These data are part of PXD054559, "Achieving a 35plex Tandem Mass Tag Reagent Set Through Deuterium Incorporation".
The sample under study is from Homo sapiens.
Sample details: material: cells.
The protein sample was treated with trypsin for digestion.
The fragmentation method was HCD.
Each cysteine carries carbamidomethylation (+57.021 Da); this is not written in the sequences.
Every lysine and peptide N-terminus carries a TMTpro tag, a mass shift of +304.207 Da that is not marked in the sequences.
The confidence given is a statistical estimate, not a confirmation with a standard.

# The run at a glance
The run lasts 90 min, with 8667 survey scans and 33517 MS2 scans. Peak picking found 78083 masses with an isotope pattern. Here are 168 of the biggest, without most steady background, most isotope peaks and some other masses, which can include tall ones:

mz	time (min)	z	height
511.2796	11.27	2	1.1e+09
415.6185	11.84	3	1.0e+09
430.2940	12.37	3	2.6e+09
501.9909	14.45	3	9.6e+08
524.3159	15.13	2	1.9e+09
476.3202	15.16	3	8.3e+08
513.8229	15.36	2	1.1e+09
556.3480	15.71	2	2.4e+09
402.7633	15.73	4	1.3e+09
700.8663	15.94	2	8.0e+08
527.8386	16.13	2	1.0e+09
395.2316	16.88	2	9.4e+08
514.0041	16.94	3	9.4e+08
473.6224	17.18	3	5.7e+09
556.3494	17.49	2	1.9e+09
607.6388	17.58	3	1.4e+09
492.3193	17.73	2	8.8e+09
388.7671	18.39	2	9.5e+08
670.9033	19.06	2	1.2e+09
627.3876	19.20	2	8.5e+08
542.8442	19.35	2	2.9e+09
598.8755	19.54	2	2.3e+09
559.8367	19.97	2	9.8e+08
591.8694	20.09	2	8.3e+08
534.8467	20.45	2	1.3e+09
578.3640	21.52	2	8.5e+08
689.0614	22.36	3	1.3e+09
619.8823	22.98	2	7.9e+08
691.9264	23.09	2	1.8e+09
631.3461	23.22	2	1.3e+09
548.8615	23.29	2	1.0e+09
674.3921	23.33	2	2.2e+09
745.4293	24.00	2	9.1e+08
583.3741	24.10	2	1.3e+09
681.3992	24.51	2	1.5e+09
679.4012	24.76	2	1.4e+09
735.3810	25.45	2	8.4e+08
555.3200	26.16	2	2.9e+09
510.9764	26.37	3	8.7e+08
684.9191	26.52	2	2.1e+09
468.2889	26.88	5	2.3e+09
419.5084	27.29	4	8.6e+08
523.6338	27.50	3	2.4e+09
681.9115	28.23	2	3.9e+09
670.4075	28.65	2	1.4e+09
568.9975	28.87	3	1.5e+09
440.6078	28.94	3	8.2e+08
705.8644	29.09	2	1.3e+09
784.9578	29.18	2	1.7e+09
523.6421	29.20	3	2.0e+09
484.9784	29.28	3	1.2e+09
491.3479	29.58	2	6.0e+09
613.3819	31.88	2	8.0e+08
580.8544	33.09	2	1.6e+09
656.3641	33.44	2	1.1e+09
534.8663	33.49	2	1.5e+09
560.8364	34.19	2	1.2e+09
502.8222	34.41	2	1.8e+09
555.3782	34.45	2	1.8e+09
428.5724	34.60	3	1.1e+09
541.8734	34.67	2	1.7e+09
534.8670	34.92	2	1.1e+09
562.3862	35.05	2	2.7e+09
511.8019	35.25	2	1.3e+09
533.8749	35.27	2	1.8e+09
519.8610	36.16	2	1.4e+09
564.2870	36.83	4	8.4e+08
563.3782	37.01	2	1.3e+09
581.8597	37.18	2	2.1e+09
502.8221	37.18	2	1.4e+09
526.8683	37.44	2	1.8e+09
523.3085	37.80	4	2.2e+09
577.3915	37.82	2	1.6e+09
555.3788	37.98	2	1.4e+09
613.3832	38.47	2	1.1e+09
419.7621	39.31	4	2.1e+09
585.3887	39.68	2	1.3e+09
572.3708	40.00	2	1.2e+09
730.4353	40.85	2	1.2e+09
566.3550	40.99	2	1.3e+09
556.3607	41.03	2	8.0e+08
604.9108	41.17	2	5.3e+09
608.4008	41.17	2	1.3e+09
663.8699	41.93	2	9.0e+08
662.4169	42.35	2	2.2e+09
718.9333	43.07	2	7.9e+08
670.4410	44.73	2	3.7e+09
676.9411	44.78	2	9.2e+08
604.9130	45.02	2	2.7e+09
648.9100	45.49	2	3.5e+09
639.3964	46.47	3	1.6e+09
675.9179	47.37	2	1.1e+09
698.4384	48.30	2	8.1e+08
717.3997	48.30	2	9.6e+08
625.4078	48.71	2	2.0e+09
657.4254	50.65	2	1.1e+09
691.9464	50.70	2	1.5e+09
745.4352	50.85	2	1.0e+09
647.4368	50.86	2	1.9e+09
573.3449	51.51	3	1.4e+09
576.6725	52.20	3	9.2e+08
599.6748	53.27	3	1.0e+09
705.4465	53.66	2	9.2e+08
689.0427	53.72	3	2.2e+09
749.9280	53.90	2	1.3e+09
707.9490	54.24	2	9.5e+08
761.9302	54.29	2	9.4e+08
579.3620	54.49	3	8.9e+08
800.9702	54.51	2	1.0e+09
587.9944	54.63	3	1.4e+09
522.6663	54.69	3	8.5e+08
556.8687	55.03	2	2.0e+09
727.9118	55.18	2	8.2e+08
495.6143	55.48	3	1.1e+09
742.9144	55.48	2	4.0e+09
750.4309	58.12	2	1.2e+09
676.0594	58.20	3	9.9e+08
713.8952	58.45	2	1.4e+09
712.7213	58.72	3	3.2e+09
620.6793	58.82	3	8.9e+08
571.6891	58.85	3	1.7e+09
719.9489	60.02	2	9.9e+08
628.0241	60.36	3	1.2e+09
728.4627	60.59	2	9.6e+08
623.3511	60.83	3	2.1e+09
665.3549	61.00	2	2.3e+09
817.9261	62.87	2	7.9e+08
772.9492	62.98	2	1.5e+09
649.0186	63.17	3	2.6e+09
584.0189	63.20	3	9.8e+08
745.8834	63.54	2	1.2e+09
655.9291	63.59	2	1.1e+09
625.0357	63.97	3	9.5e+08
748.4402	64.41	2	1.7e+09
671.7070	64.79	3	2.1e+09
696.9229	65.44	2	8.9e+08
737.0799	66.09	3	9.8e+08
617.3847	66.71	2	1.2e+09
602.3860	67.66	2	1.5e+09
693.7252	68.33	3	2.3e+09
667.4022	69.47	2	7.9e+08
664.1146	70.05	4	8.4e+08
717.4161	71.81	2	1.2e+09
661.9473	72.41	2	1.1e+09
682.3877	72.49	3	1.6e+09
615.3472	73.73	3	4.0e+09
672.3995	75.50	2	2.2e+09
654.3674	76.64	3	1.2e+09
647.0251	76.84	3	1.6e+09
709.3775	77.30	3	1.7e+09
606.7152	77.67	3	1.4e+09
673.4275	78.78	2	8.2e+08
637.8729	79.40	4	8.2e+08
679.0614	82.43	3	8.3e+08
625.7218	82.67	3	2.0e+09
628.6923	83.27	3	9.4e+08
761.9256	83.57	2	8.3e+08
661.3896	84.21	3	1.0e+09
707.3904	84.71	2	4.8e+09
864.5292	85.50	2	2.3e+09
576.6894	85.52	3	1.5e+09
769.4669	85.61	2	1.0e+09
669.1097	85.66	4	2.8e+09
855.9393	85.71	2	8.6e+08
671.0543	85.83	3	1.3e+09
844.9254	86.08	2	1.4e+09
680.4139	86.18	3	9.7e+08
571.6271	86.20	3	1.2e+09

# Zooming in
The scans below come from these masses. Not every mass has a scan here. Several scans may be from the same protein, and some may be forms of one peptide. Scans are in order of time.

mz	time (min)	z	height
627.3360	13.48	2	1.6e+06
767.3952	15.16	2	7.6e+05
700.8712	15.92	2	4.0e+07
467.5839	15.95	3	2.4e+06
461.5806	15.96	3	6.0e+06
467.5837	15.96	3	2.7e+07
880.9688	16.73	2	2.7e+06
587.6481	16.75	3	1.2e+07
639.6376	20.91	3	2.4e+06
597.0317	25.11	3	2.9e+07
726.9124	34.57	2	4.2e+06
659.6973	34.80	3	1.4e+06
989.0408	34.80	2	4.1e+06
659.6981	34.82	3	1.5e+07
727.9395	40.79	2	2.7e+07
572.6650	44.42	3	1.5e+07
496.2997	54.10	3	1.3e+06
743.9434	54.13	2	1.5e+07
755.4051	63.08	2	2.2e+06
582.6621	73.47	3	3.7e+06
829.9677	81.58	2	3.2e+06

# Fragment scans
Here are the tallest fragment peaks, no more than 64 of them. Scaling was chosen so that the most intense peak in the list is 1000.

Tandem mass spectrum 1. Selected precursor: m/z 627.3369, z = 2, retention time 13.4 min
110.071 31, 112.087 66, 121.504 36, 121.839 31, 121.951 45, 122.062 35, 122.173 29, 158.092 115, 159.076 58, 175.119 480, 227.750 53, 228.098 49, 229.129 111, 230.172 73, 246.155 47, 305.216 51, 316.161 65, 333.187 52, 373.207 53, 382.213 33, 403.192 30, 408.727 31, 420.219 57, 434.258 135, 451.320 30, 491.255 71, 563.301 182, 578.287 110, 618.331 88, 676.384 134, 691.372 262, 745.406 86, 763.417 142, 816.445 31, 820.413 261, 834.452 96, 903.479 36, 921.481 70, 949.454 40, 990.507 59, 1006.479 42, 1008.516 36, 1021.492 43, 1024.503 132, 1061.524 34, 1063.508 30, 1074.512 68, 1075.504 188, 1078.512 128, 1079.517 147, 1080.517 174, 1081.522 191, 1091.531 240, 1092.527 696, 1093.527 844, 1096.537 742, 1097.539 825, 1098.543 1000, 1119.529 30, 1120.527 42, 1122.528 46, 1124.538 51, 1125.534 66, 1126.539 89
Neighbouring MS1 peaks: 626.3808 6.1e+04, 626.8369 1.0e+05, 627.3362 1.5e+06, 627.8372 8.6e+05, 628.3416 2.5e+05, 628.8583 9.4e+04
Top hit: EELSASSAR (0.99)
Protein: Kinesin-like protein KIF20B (KIF20B, Q96Q89)
Peak labels: {"imm. R-NH3": 112.087, "y1-NH3": 158.092, "y1": 175.119, "y2-NH3": 229.129, "y2": 246.155, "cleaved tag": 305.216, "y3-NH3": 316.161, "y3": 333.187, "y4-NH3": 403.192, "y4": 420.219, "b1": 434.258, "y5": 491.255, "b2": 563.301, "y6": 578.287, "prec-H2O++": 618.331, "b3": 676.384, "y7": 691.372, "b4-H2O": 745.406, "b4": 763.417, "b5-H2O": 816.445, "y8": 820.413, "b5": 834.452, "b6-H2O": 903.479, "b6": 921.481, "b7-H2O": 990.507, "b7": 1008.516}

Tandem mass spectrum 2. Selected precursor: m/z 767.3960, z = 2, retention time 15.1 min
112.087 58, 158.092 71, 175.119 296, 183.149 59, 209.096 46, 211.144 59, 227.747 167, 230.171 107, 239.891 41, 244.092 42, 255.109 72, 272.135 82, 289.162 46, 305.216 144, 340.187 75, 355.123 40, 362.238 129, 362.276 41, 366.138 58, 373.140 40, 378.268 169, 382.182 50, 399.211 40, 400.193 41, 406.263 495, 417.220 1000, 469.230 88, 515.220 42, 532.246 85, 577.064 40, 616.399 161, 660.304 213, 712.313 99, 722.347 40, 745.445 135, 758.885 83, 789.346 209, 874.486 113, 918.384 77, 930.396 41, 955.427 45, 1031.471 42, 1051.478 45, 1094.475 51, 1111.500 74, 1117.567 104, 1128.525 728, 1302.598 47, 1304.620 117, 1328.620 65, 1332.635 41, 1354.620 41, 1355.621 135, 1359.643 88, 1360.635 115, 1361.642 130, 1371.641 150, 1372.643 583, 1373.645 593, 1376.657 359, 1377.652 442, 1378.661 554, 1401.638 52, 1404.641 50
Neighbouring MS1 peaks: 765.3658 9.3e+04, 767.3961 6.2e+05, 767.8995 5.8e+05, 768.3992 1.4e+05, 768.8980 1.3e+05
Top hit: TPLEEQDQNR (0.99)
Protein: Gamma-tubulin complex component 5 (TUBGCP5, Q96RT8)
Peak labels: {"imm. R-NH3": 112.087, "y1-NH3": 158.092, "y1": 175.119, "int. PL-CO": 183.149, "int. PL": 211.144, "int. QD": 244.092, "y2-NH3": 272.135, "y2": 289.162, "cleaved tag": 305.216, "int. PLE": 340.187, "a1": 378.268, "y3-H2O": 399.211, "y3-NH3": 400.193, "b1": 406.263, "y3": 417.220, "int. PLEE": 469.230, "y4-NH3": 515.220, "y4": 532.246, "b3": 616.399, "y5": 660.304, "int. PLEEQD": 712.313, "b4": 745.445, "prec-NH3++": 758.885, "y6": 789.346, "b5": 874.486, "y7": 918.384, "y8": 1031.471, "y9-NH3": 1111.500, "b7": 1117.567, "y9": 1128.525}

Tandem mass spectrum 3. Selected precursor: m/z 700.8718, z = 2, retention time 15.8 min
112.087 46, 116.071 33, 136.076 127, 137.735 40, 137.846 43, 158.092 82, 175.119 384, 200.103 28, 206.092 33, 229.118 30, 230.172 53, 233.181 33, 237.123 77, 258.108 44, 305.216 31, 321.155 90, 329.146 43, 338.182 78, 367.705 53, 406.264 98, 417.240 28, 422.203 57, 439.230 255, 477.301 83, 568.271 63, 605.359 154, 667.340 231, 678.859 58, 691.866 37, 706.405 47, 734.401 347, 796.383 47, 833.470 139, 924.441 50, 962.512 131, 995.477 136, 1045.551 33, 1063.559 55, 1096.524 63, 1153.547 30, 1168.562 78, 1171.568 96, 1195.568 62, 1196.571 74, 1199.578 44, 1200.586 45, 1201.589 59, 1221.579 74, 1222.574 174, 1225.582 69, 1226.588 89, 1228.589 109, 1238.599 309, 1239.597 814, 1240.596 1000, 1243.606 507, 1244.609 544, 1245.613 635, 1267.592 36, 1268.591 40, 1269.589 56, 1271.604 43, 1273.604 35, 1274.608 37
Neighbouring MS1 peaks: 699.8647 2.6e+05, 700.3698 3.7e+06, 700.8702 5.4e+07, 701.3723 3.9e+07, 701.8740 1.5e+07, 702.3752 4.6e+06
Top hit: TAQEVETYR (0.99)
Protein: Probable ATP-dependent RNA helicase DDX5 (DDX5, P17844)
Peak labels: {"imm. R-NH3": 112.087, "imm. Y": 136.076, "y1-NH3": 158.092, "y1": 175.119, "cleaved tag": 305.216, "y2-NH3": 321.155, "int. AQE": 329.146, "y2": 338.182, "b1": 406.264, "y3-NH3": 422.203, "y3": 439.230, "b2": 477.301, "y4": 568.271, "b3": 605.359, "y5": 667.340, "prec-H2O++": 691.866, "a4": 706.405, "b4": 734.401, "y6": 796.383, "b5": 833.470, "y7": 924.441, "b6": 962.512, "y8": 995.477, "b7-H2O": 1045.551, "b7": 1063.559}

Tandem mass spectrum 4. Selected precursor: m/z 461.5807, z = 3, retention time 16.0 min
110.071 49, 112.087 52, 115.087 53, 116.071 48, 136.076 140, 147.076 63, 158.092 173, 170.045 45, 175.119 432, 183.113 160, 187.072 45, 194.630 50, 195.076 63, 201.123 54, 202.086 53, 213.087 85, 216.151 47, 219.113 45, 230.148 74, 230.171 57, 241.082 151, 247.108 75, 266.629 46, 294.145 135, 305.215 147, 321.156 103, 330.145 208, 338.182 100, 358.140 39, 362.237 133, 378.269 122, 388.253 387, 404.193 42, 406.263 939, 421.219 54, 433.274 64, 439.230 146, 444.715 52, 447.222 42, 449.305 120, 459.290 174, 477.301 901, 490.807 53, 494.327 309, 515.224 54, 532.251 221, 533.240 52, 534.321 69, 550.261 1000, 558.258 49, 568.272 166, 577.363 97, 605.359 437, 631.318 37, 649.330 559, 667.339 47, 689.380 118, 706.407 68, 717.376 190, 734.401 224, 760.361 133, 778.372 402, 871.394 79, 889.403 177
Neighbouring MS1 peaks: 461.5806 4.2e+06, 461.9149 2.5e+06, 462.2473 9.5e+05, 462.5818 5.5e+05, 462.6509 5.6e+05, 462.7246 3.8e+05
Against scan 3, the neutral mass is about 18.01 Da lighter. The peaks in common include scan 3's b1, b2, b3, b4, y1 and y2. Shifted by that mass: scan 3's y3 to 421.219, y4 to 550.261, y5 to 649.330, y6 to 778.372.
Top hit: TAQEVET[Dehydrated]YR (0.65) or TAQEVE[Dehydrated]TYR (0.25)
Protein: Probable ATP-dependent RNA helicase DDX5 (DDX5, P17844)
Peak labels for the first candidate: {"imm. R-NH3": 112.087, "imm. Y": 136.076, "y1-NH3": 158.092, "y1": 175.119, "int. ET[Dehydrated]-H2O": 195.076, "int. ET[Dehydrated]": 213.087, "int. T[Dehydrated]Y-CO": 219.113, "int. T[Dehydrated]Y": 247.108, "y4-H2O++": 266.629, "cleaved tag": 305.215, "y2-NH3": 321.156, "y2": 338.182, "a1": 378.269, "y3-NH3": 404.193, "b1": 406.263, "y3": 421.219, "y7-H2O++": 444.715, "a2": 449.305, "b2-H2O": 459.290, "b2": 477.301, "y4-H2O": 532.251, "y4-NH3": 533.240, "y4": 550.261, "a3": 577.363, "b3": 605.359, "y5-H2O": 631.318, "y5": 649.330, "a4": 706.407, "b4-NH3": 717.376, "b4": 734.401, "y6-H2O": 760.361, "y6": 778.372, "y7-NH3": 889.403}

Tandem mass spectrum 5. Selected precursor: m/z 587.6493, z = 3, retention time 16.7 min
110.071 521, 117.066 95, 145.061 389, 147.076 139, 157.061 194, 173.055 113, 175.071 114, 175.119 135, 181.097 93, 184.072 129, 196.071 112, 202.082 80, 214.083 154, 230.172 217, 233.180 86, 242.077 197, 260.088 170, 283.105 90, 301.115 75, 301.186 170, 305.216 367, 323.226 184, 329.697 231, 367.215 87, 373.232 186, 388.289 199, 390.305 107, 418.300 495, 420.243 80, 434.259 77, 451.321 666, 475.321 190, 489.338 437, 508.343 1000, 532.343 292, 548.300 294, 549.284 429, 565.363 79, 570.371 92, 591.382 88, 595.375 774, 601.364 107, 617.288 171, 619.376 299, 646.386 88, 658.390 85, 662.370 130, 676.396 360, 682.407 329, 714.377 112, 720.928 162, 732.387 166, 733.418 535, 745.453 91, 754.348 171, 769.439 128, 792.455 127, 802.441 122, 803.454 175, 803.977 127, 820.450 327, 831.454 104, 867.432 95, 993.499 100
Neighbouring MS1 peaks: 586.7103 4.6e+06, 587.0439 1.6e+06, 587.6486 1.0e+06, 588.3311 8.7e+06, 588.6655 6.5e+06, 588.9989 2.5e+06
Top hit: LGGSGGSN[Deamidated]GSSSGK (0.85)
Protein: RNA-binding protein 15 (RBM15, Q96T37)
Peak labels: {"int. GS-CO": 117.066, "int. GS": 145.061, "int. SS-CO": 147.076, "int. SS-H2O": 157.061, "int. N[Deamidated]G": 173.055, "int. SS": 175.071, "int. GGS-H2O": 184.072, "int. GGS": 202.082, "int. GSN[Deamidated]-H2O": 242.077, "int. GSN[Deamidated]": 260.088, "cleaved tag": 305.216, "a1": 390.305, "b1": 418.300, "y1": 451.321, "b2": 475.321, "y2": 508.343, "b3": 532.343, "a4": 591.382, "y3": 595.375, "b4-H2O": 601.364, "b4": 619.376, "b5-H2O": 658.390, "b5": 676.396, "y4": 682.407, "b6": 733.418, "y5": 769.439, "a7": 792.455, "b7-H2O": 802.441, "b7": 820.450}

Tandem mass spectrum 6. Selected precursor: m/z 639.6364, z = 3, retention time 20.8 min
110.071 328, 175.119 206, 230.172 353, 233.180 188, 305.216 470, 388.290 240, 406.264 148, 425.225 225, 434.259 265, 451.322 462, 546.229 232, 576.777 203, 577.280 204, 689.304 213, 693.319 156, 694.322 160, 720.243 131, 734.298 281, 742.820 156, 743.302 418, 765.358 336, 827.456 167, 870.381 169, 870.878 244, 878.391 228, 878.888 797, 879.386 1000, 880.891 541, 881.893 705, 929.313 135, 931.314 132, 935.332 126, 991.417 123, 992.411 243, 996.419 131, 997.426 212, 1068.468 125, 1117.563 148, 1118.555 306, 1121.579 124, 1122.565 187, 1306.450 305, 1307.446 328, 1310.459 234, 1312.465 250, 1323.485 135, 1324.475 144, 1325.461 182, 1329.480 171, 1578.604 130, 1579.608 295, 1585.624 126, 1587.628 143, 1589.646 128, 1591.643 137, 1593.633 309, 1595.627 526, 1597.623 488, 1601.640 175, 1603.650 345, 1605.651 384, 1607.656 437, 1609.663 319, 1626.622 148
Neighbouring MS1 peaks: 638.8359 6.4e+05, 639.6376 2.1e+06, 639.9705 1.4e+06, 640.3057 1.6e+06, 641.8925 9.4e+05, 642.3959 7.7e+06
Top hit: unidentified

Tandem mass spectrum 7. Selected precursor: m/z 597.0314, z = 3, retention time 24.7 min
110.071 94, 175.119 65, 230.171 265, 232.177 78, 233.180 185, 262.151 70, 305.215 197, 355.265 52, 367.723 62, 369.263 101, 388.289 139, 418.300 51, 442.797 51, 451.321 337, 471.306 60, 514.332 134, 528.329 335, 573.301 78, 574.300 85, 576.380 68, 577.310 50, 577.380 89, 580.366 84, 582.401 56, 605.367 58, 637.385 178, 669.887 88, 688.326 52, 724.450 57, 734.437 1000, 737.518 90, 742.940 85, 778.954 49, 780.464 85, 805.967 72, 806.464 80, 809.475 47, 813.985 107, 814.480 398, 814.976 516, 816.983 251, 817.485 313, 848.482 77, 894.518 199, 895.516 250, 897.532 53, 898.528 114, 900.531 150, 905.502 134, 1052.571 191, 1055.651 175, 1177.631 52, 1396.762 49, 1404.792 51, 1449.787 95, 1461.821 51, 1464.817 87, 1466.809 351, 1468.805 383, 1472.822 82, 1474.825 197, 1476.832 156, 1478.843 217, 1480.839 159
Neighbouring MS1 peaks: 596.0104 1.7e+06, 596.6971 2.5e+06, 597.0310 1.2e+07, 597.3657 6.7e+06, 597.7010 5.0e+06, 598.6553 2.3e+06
Top hit: KFGNPGEK (0.99)
Protein: Probable ATP-dependent RNA helicase DDX5 (DDX5, P17844)
Peak labels: {"cleaved tag": 305.215, "y4++": 367.723, "b1++": 369.263, "b2++": 442.797, "y1": 451.321, "b3++": 471.306, "b4++": 528.329, "y2": 580.366, "b6++": 605.367, "y3": 637.385, "b7++": 669.887, "y4": 734.437, "b1": 737.518, "y5": 848.482, "y6": 905.502, "y7": 1052.571, "b4": 1055.651}

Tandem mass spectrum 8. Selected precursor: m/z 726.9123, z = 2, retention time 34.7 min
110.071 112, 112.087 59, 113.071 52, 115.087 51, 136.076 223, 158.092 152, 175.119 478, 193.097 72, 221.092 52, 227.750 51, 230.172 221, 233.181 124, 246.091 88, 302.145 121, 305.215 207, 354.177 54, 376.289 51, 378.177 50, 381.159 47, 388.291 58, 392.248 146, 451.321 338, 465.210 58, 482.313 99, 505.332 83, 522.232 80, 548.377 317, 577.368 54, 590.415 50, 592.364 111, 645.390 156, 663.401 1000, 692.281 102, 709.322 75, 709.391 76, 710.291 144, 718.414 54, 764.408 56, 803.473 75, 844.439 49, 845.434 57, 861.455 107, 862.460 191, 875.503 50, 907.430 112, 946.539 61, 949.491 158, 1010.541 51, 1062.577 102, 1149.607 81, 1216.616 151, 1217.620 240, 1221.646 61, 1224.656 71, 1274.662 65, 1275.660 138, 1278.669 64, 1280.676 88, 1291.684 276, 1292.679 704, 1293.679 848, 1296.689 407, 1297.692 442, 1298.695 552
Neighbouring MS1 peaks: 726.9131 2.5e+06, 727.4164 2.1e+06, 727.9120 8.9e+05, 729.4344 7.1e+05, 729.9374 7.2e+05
Top hit: SLSPGGAALGYR (0.90)
Protein: RNA-binding protein 15 (RBM15, Q96T37)
Peak labels: {"imm. R-NH3": 112.087, "imm. Y": 136.076, "y1-NH3": 158.092, "y1": 175.119, "cleaved tag": 305.215, "y3-NH3": 378.177, "b1": 392.248, "b2": 505.332, "b3": 592.364, "y8": 764.408, "y9-NH3": 844.439, "y9": 861.455}

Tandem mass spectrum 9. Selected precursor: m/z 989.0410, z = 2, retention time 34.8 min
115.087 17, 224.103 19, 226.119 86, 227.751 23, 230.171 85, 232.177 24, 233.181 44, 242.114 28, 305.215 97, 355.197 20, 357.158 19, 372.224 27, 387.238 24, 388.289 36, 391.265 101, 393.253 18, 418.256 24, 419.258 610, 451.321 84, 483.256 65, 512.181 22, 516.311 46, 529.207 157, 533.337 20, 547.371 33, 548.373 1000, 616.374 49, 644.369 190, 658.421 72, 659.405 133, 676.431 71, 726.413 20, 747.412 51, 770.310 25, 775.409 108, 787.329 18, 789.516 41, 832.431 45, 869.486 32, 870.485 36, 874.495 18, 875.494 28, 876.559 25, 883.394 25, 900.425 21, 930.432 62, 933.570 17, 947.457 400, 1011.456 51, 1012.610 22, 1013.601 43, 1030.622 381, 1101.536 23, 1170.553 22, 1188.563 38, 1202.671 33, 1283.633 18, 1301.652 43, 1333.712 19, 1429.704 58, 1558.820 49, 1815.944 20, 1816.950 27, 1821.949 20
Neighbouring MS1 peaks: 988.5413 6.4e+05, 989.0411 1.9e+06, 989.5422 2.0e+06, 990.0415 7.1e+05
Top hit: NPQMGDPGSLQPK (0.99)
Protein: Formin-binding protein 1-like (FNBP1L, Q5T0N5)
Peak labels: {"int. PGS-H2O": 224.103, "int. PQ": 226.119, "int. PGS": 242.114, "cleaved tag": 305.215, "int. PGSL": 355.197, "int. PQM": 357.158, "a1": 391.265, "b1": 419.258, "y1": 451.321, "int. PGSLQ": 483.256, "b2": 516.311, "int. PQMGD": 529.207, "y2": 548.373, "a3": 616.374, "b3": 644.369, "y3-H2O": 658.421, "y3-NH3": 659.405, "y3": 676.431, "a4": 747.412, "b4": 775.409, "y4": 789.516, "b5": 832.431, "b6-NH3": 930.432, "y6": 933.570, "b6": 947.457, "y7-H2O": 1012.610, "y7-NH3": 1013.601, "y7": 1030.622, "b8": 1101.536, "b9-H2O": 1170.553, "b9": 1188.563, "y9": 1202.671, "b10-H2O": 1283.633, "b10": 1301.652, "y10": 1333.712, "b11": 1429.704, "y12": 1558.820}

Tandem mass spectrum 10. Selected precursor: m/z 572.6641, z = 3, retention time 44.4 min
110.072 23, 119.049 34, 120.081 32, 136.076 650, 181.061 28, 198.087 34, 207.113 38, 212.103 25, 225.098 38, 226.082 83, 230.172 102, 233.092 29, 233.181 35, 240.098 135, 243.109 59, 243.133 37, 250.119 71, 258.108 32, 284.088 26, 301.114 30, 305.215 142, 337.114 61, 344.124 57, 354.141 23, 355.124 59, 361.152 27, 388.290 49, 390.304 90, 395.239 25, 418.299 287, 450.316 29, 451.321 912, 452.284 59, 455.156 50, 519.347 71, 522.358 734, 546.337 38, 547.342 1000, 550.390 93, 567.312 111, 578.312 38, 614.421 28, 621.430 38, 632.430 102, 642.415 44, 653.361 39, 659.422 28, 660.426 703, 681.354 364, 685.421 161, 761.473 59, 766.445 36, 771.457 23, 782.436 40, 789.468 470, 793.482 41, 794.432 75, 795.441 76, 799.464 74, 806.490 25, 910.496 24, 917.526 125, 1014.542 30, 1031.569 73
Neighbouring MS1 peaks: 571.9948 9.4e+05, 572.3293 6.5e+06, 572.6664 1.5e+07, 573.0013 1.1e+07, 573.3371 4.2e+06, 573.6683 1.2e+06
Top hit: IEIEQNYAK (0.99)
Protein: Formin-binding protein 1-like (FNBP1L, Q5T0N5)
Peak labels: {"imm. Y": 136.076, "int. EQ-H2O": 240.098, "int. QN": 243.109, "int. EI": 243.133, "int. EQ": 258.108, "cleaved tag": 305.215, "a1": 390.304, "b1": 418.299, "y1": 451.321, "a2": 519.347, "y2": 522.358, "b2": 547.342, "a3": 632.430, "b3-H2O": 642.415, "b3": 660.426, "y3": 685.421, "a4": 761.473, "b4-H2O": 771.457, "y4-NH3": 782.436, "b4": 789.468, "y4": 799.464, "y5-NH3": 910.496, "b5": 917.526, "b6-NH3": 1014.542, "b6": 1031.569}

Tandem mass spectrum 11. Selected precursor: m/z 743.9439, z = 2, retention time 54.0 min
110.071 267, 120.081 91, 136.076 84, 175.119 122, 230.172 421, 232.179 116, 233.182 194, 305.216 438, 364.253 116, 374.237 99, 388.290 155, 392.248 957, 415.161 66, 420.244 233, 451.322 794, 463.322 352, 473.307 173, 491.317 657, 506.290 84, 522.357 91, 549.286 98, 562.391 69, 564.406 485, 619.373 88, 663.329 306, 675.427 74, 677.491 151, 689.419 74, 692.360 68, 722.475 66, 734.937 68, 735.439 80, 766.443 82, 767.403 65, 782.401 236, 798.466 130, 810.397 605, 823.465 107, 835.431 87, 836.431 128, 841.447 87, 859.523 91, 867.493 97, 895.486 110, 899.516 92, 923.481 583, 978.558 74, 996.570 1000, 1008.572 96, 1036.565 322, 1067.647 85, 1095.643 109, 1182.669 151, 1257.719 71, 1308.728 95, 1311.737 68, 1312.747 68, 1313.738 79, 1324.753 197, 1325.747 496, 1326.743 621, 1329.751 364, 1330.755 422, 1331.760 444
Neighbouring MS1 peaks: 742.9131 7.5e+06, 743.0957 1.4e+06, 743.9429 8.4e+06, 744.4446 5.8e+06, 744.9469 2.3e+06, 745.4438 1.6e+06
Top hit: DENFILK (0.99)
Protein: Peptidyl-prolyl cis-trans isomerase A (PPIA, P62937) (or a close relative)
Peak labels: {"imm. F": 120.081, "cleaved tag": 305.216, "a1": 392.248, "b1": 420.244, "y1": 451.322, "b2": 549.286, "y2": 564.406, "b3": 663.329, "y3": 677.491, "prec-H2O++": 734.937, "prec-H2O++ iso1": 735.439, "a4": 782.401, "b4": 810.397, "a5": 895.486, "b5": 923.481, "a6": 1008.572, "b6": 1036.565, "y6": 1067.647}

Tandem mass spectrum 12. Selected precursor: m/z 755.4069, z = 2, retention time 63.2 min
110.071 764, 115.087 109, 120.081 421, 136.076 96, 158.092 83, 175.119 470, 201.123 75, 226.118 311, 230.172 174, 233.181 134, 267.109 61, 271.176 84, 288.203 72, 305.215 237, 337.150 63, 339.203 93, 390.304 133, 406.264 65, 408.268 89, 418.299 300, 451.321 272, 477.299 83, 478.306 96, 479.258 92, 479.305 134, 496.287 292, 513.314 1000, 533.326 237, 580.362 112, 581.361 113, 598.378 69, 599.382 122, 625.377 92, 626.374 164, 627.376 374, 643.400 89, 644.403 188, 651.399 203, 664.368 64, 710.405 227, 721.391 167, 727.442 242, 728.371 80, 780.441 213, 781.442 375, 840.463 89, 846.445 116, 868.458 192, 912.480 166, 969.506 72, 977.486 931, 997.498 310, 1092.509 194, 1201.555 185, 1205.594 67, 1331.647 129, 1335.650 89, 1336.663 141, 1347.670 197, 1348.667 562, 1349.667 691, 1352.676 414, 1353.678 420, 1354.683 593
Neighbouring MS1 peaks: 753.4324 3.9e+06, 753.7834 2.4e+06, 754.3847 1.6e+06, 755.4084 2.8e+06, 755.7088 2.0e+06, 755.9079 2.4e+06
Top hit: LDMGFEPQIR (0.99)
Protein: Probable ATP-dependent RNA helicase DDX5 (DDX5, P17844) (or a close relative)
Peak labels: {"imm. F": 120.081, "y1-NH3": 158.092, "y1": 175.119, "y2-NH3": 271.176, "y2": 288.203, "cleaved tag": 305.215, "int. PQI": 339.203, "a1": 390.304, "b1": 418.299, "y4-NH3": 496.287, "y4": 513.314, "b2": 533.326, "b3": 664.368, "b4": 721.391, "a5": 840.463, "y7": 846.445, "b5": 868.458, "a6": 969.506, "y8": 977.486, "b6": 997.498, "y9": 1092.509, "b8-NH3": 1205.594}

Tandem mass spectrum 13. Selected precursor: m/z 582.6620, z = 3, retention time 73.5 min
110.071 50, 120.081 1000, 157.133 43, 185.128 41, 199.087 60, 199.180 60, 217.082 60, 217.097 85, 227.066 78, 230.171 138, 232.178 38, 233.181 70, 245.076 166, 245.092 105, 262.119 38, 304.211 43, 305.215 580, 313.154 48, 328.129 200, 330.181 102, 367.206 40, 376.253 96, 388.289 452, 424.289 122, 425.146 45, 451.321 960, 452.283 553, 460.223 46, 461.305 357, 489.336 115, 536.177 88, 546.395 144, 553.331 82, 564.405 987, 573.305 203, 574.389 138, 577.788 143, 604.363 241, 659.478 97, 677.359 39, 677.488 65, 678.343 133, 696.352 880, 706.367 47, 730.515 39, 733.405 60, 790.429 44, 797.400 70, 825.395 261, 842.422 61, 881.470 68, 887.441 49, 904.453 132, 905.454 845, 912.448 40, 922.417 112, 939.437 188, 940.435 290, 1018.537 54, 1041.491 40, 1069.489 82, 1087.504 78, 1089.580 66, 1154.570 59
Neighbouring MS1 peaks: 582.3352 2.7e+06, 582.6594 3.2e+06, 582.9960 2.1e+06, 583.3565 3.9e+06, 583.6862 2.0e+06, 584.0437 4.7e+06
Against scan 11, the neutral mass is about 259.09 Da heavier. The peaks in common include scan 11's y1, y2 and y3. Shifted by that mass: scan 11's b3 to 922.417 (b5 here), b4 to 1069.489 (b6 here).
Top hit: FEDEN[Ammonia-loss]FILK (0.65)
Protein: Peptidyl-prolyl cis-trans isomerase A (PPIA, P62937), if the peptide is right
Peak labels: {"imm. F": 120.081, "int. ED-CO": 217.082, "int. N[Ammonia-loss]F-CO": 217.097, "int. EN[Ammonia-loss]": 227.066, "int. ED": 245.076, "int. N[Ammonia-loss]F": 245.092, "cleaved tag": 305.215, "a1": 424.289, "y1": 451.321, "b1": 452.283, "y2-H2O": 546.395, "a2": 553.331, "y2": 564.405, "y3-H2O": 659.478, "y3": 677.488, "b3-H2O": 678.343, "b3": 696.352, "a4": 797.400, "b4": 825.395, "b5": 922.417, "a6": 1041.491, "b6": 1069.489}

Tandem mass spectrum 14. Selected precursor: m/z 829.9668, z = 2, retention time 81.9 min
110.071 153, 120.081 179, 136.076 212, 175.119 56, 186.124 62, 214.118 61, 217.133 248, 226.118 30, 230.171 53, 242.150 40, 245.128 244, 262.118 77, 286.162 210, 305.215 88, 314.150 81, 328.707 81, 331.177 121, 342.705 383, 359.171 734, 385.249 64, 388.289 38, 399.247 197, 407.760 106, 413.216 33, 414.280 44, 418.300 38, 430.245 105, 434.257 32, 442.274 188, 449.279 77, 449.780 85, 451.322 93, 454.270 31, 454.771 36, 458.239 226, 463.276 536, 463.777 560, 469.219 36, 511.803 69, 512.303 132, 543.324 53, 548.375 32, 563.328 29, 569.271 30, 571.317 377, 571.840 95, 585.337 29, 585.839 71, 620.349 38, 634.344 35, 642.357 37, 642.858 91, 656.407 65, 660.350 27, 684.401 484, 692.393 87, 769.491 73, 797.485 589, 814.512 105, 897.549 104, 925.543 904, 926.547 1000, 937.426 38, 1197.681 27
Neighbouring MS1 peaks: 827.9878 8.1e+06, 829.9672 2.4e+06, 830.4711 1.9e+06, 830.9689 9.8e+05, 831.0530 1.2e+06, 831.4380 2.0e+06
Top hit: no confident match

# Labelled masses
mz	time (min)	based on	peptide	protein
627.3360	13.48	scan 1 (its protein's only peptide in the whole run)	EELSASSAR	KIF20B (rests on one peptide)
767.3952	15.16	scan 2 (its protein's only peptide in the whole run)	TPLEEQDQNR	TUBGCP5 (rests on one peptide)
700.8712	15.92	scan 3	TAQEVETYR	DDX5
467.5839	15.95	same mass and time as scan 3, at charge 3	TAQEVETYR	DDX5
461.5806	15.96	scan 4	TAQEVET[Dehydrated]YR (site uncertain)	DDX5
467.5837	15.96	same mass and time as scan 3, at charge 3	TAQEVETYR	DDX5
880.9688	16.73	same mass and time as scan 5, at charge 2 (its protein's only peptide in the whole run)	LGGSGGSN[Deamidated]GSSSGK	RBM15 (rests on one peptide)
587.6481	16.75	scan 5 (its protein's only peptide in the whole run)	LGGSGGSN[Deamidated]GSSSGK	RBM15 (rests on one peptide)
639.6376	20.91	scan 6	not assigned	-
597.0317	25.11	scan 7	KFGNPGEK	DDX5
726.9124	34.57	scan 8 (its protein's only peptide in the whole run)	SLSPGGAALGYR	RBM15 (rests on one peptide)
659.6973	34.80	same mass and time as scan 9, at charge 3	NPQMGDPGSLQPK	FNBP1L
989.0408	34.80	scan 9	NPQMGDPGSLQPK	FNBP1L
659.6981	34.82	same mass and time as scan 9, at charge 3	NPQMGDPGSLQPK	FNBP1L
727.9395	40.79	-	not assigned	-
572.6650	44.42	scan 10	IEIEQNYAK	FNBP1L
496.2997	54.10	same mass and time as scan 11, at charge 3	DENFILK	PPIA (or a close relative)
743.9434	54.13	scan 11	DENFILK	PPIA (or a close relative)
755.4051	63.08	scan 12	LDMGFEPQIR	DDX5 (or a close relative)
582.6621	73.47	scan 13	FEDEN[Ammonia-loss]FILK (uncertain)	PPIA, if the peptide is right
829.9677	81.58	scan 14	not assigned	-

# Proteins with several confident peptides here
- Scans 3, 4, 7 and 12: 3 peptides of Probable ATP-dependent RNA helicase DDX5 (DDX5, P17844). These scans cover residues 33-40, 69-77 and 254-263 of its 614 residues. 1 of the peptides could also come from a close relative.
- Scans 5 and 8: 2 peptides of RNA-binding protein 15 (RBM15, Q96T37). These scans cover residues 74-87 and 292-303 of its 977 residues.
- Scans 9 and 10: 2 peptides of Formin-binding protein 1-like (FNBP1L, Q5T0N5). These scans cover residues 36-44 and 438-450 of its 605 residues.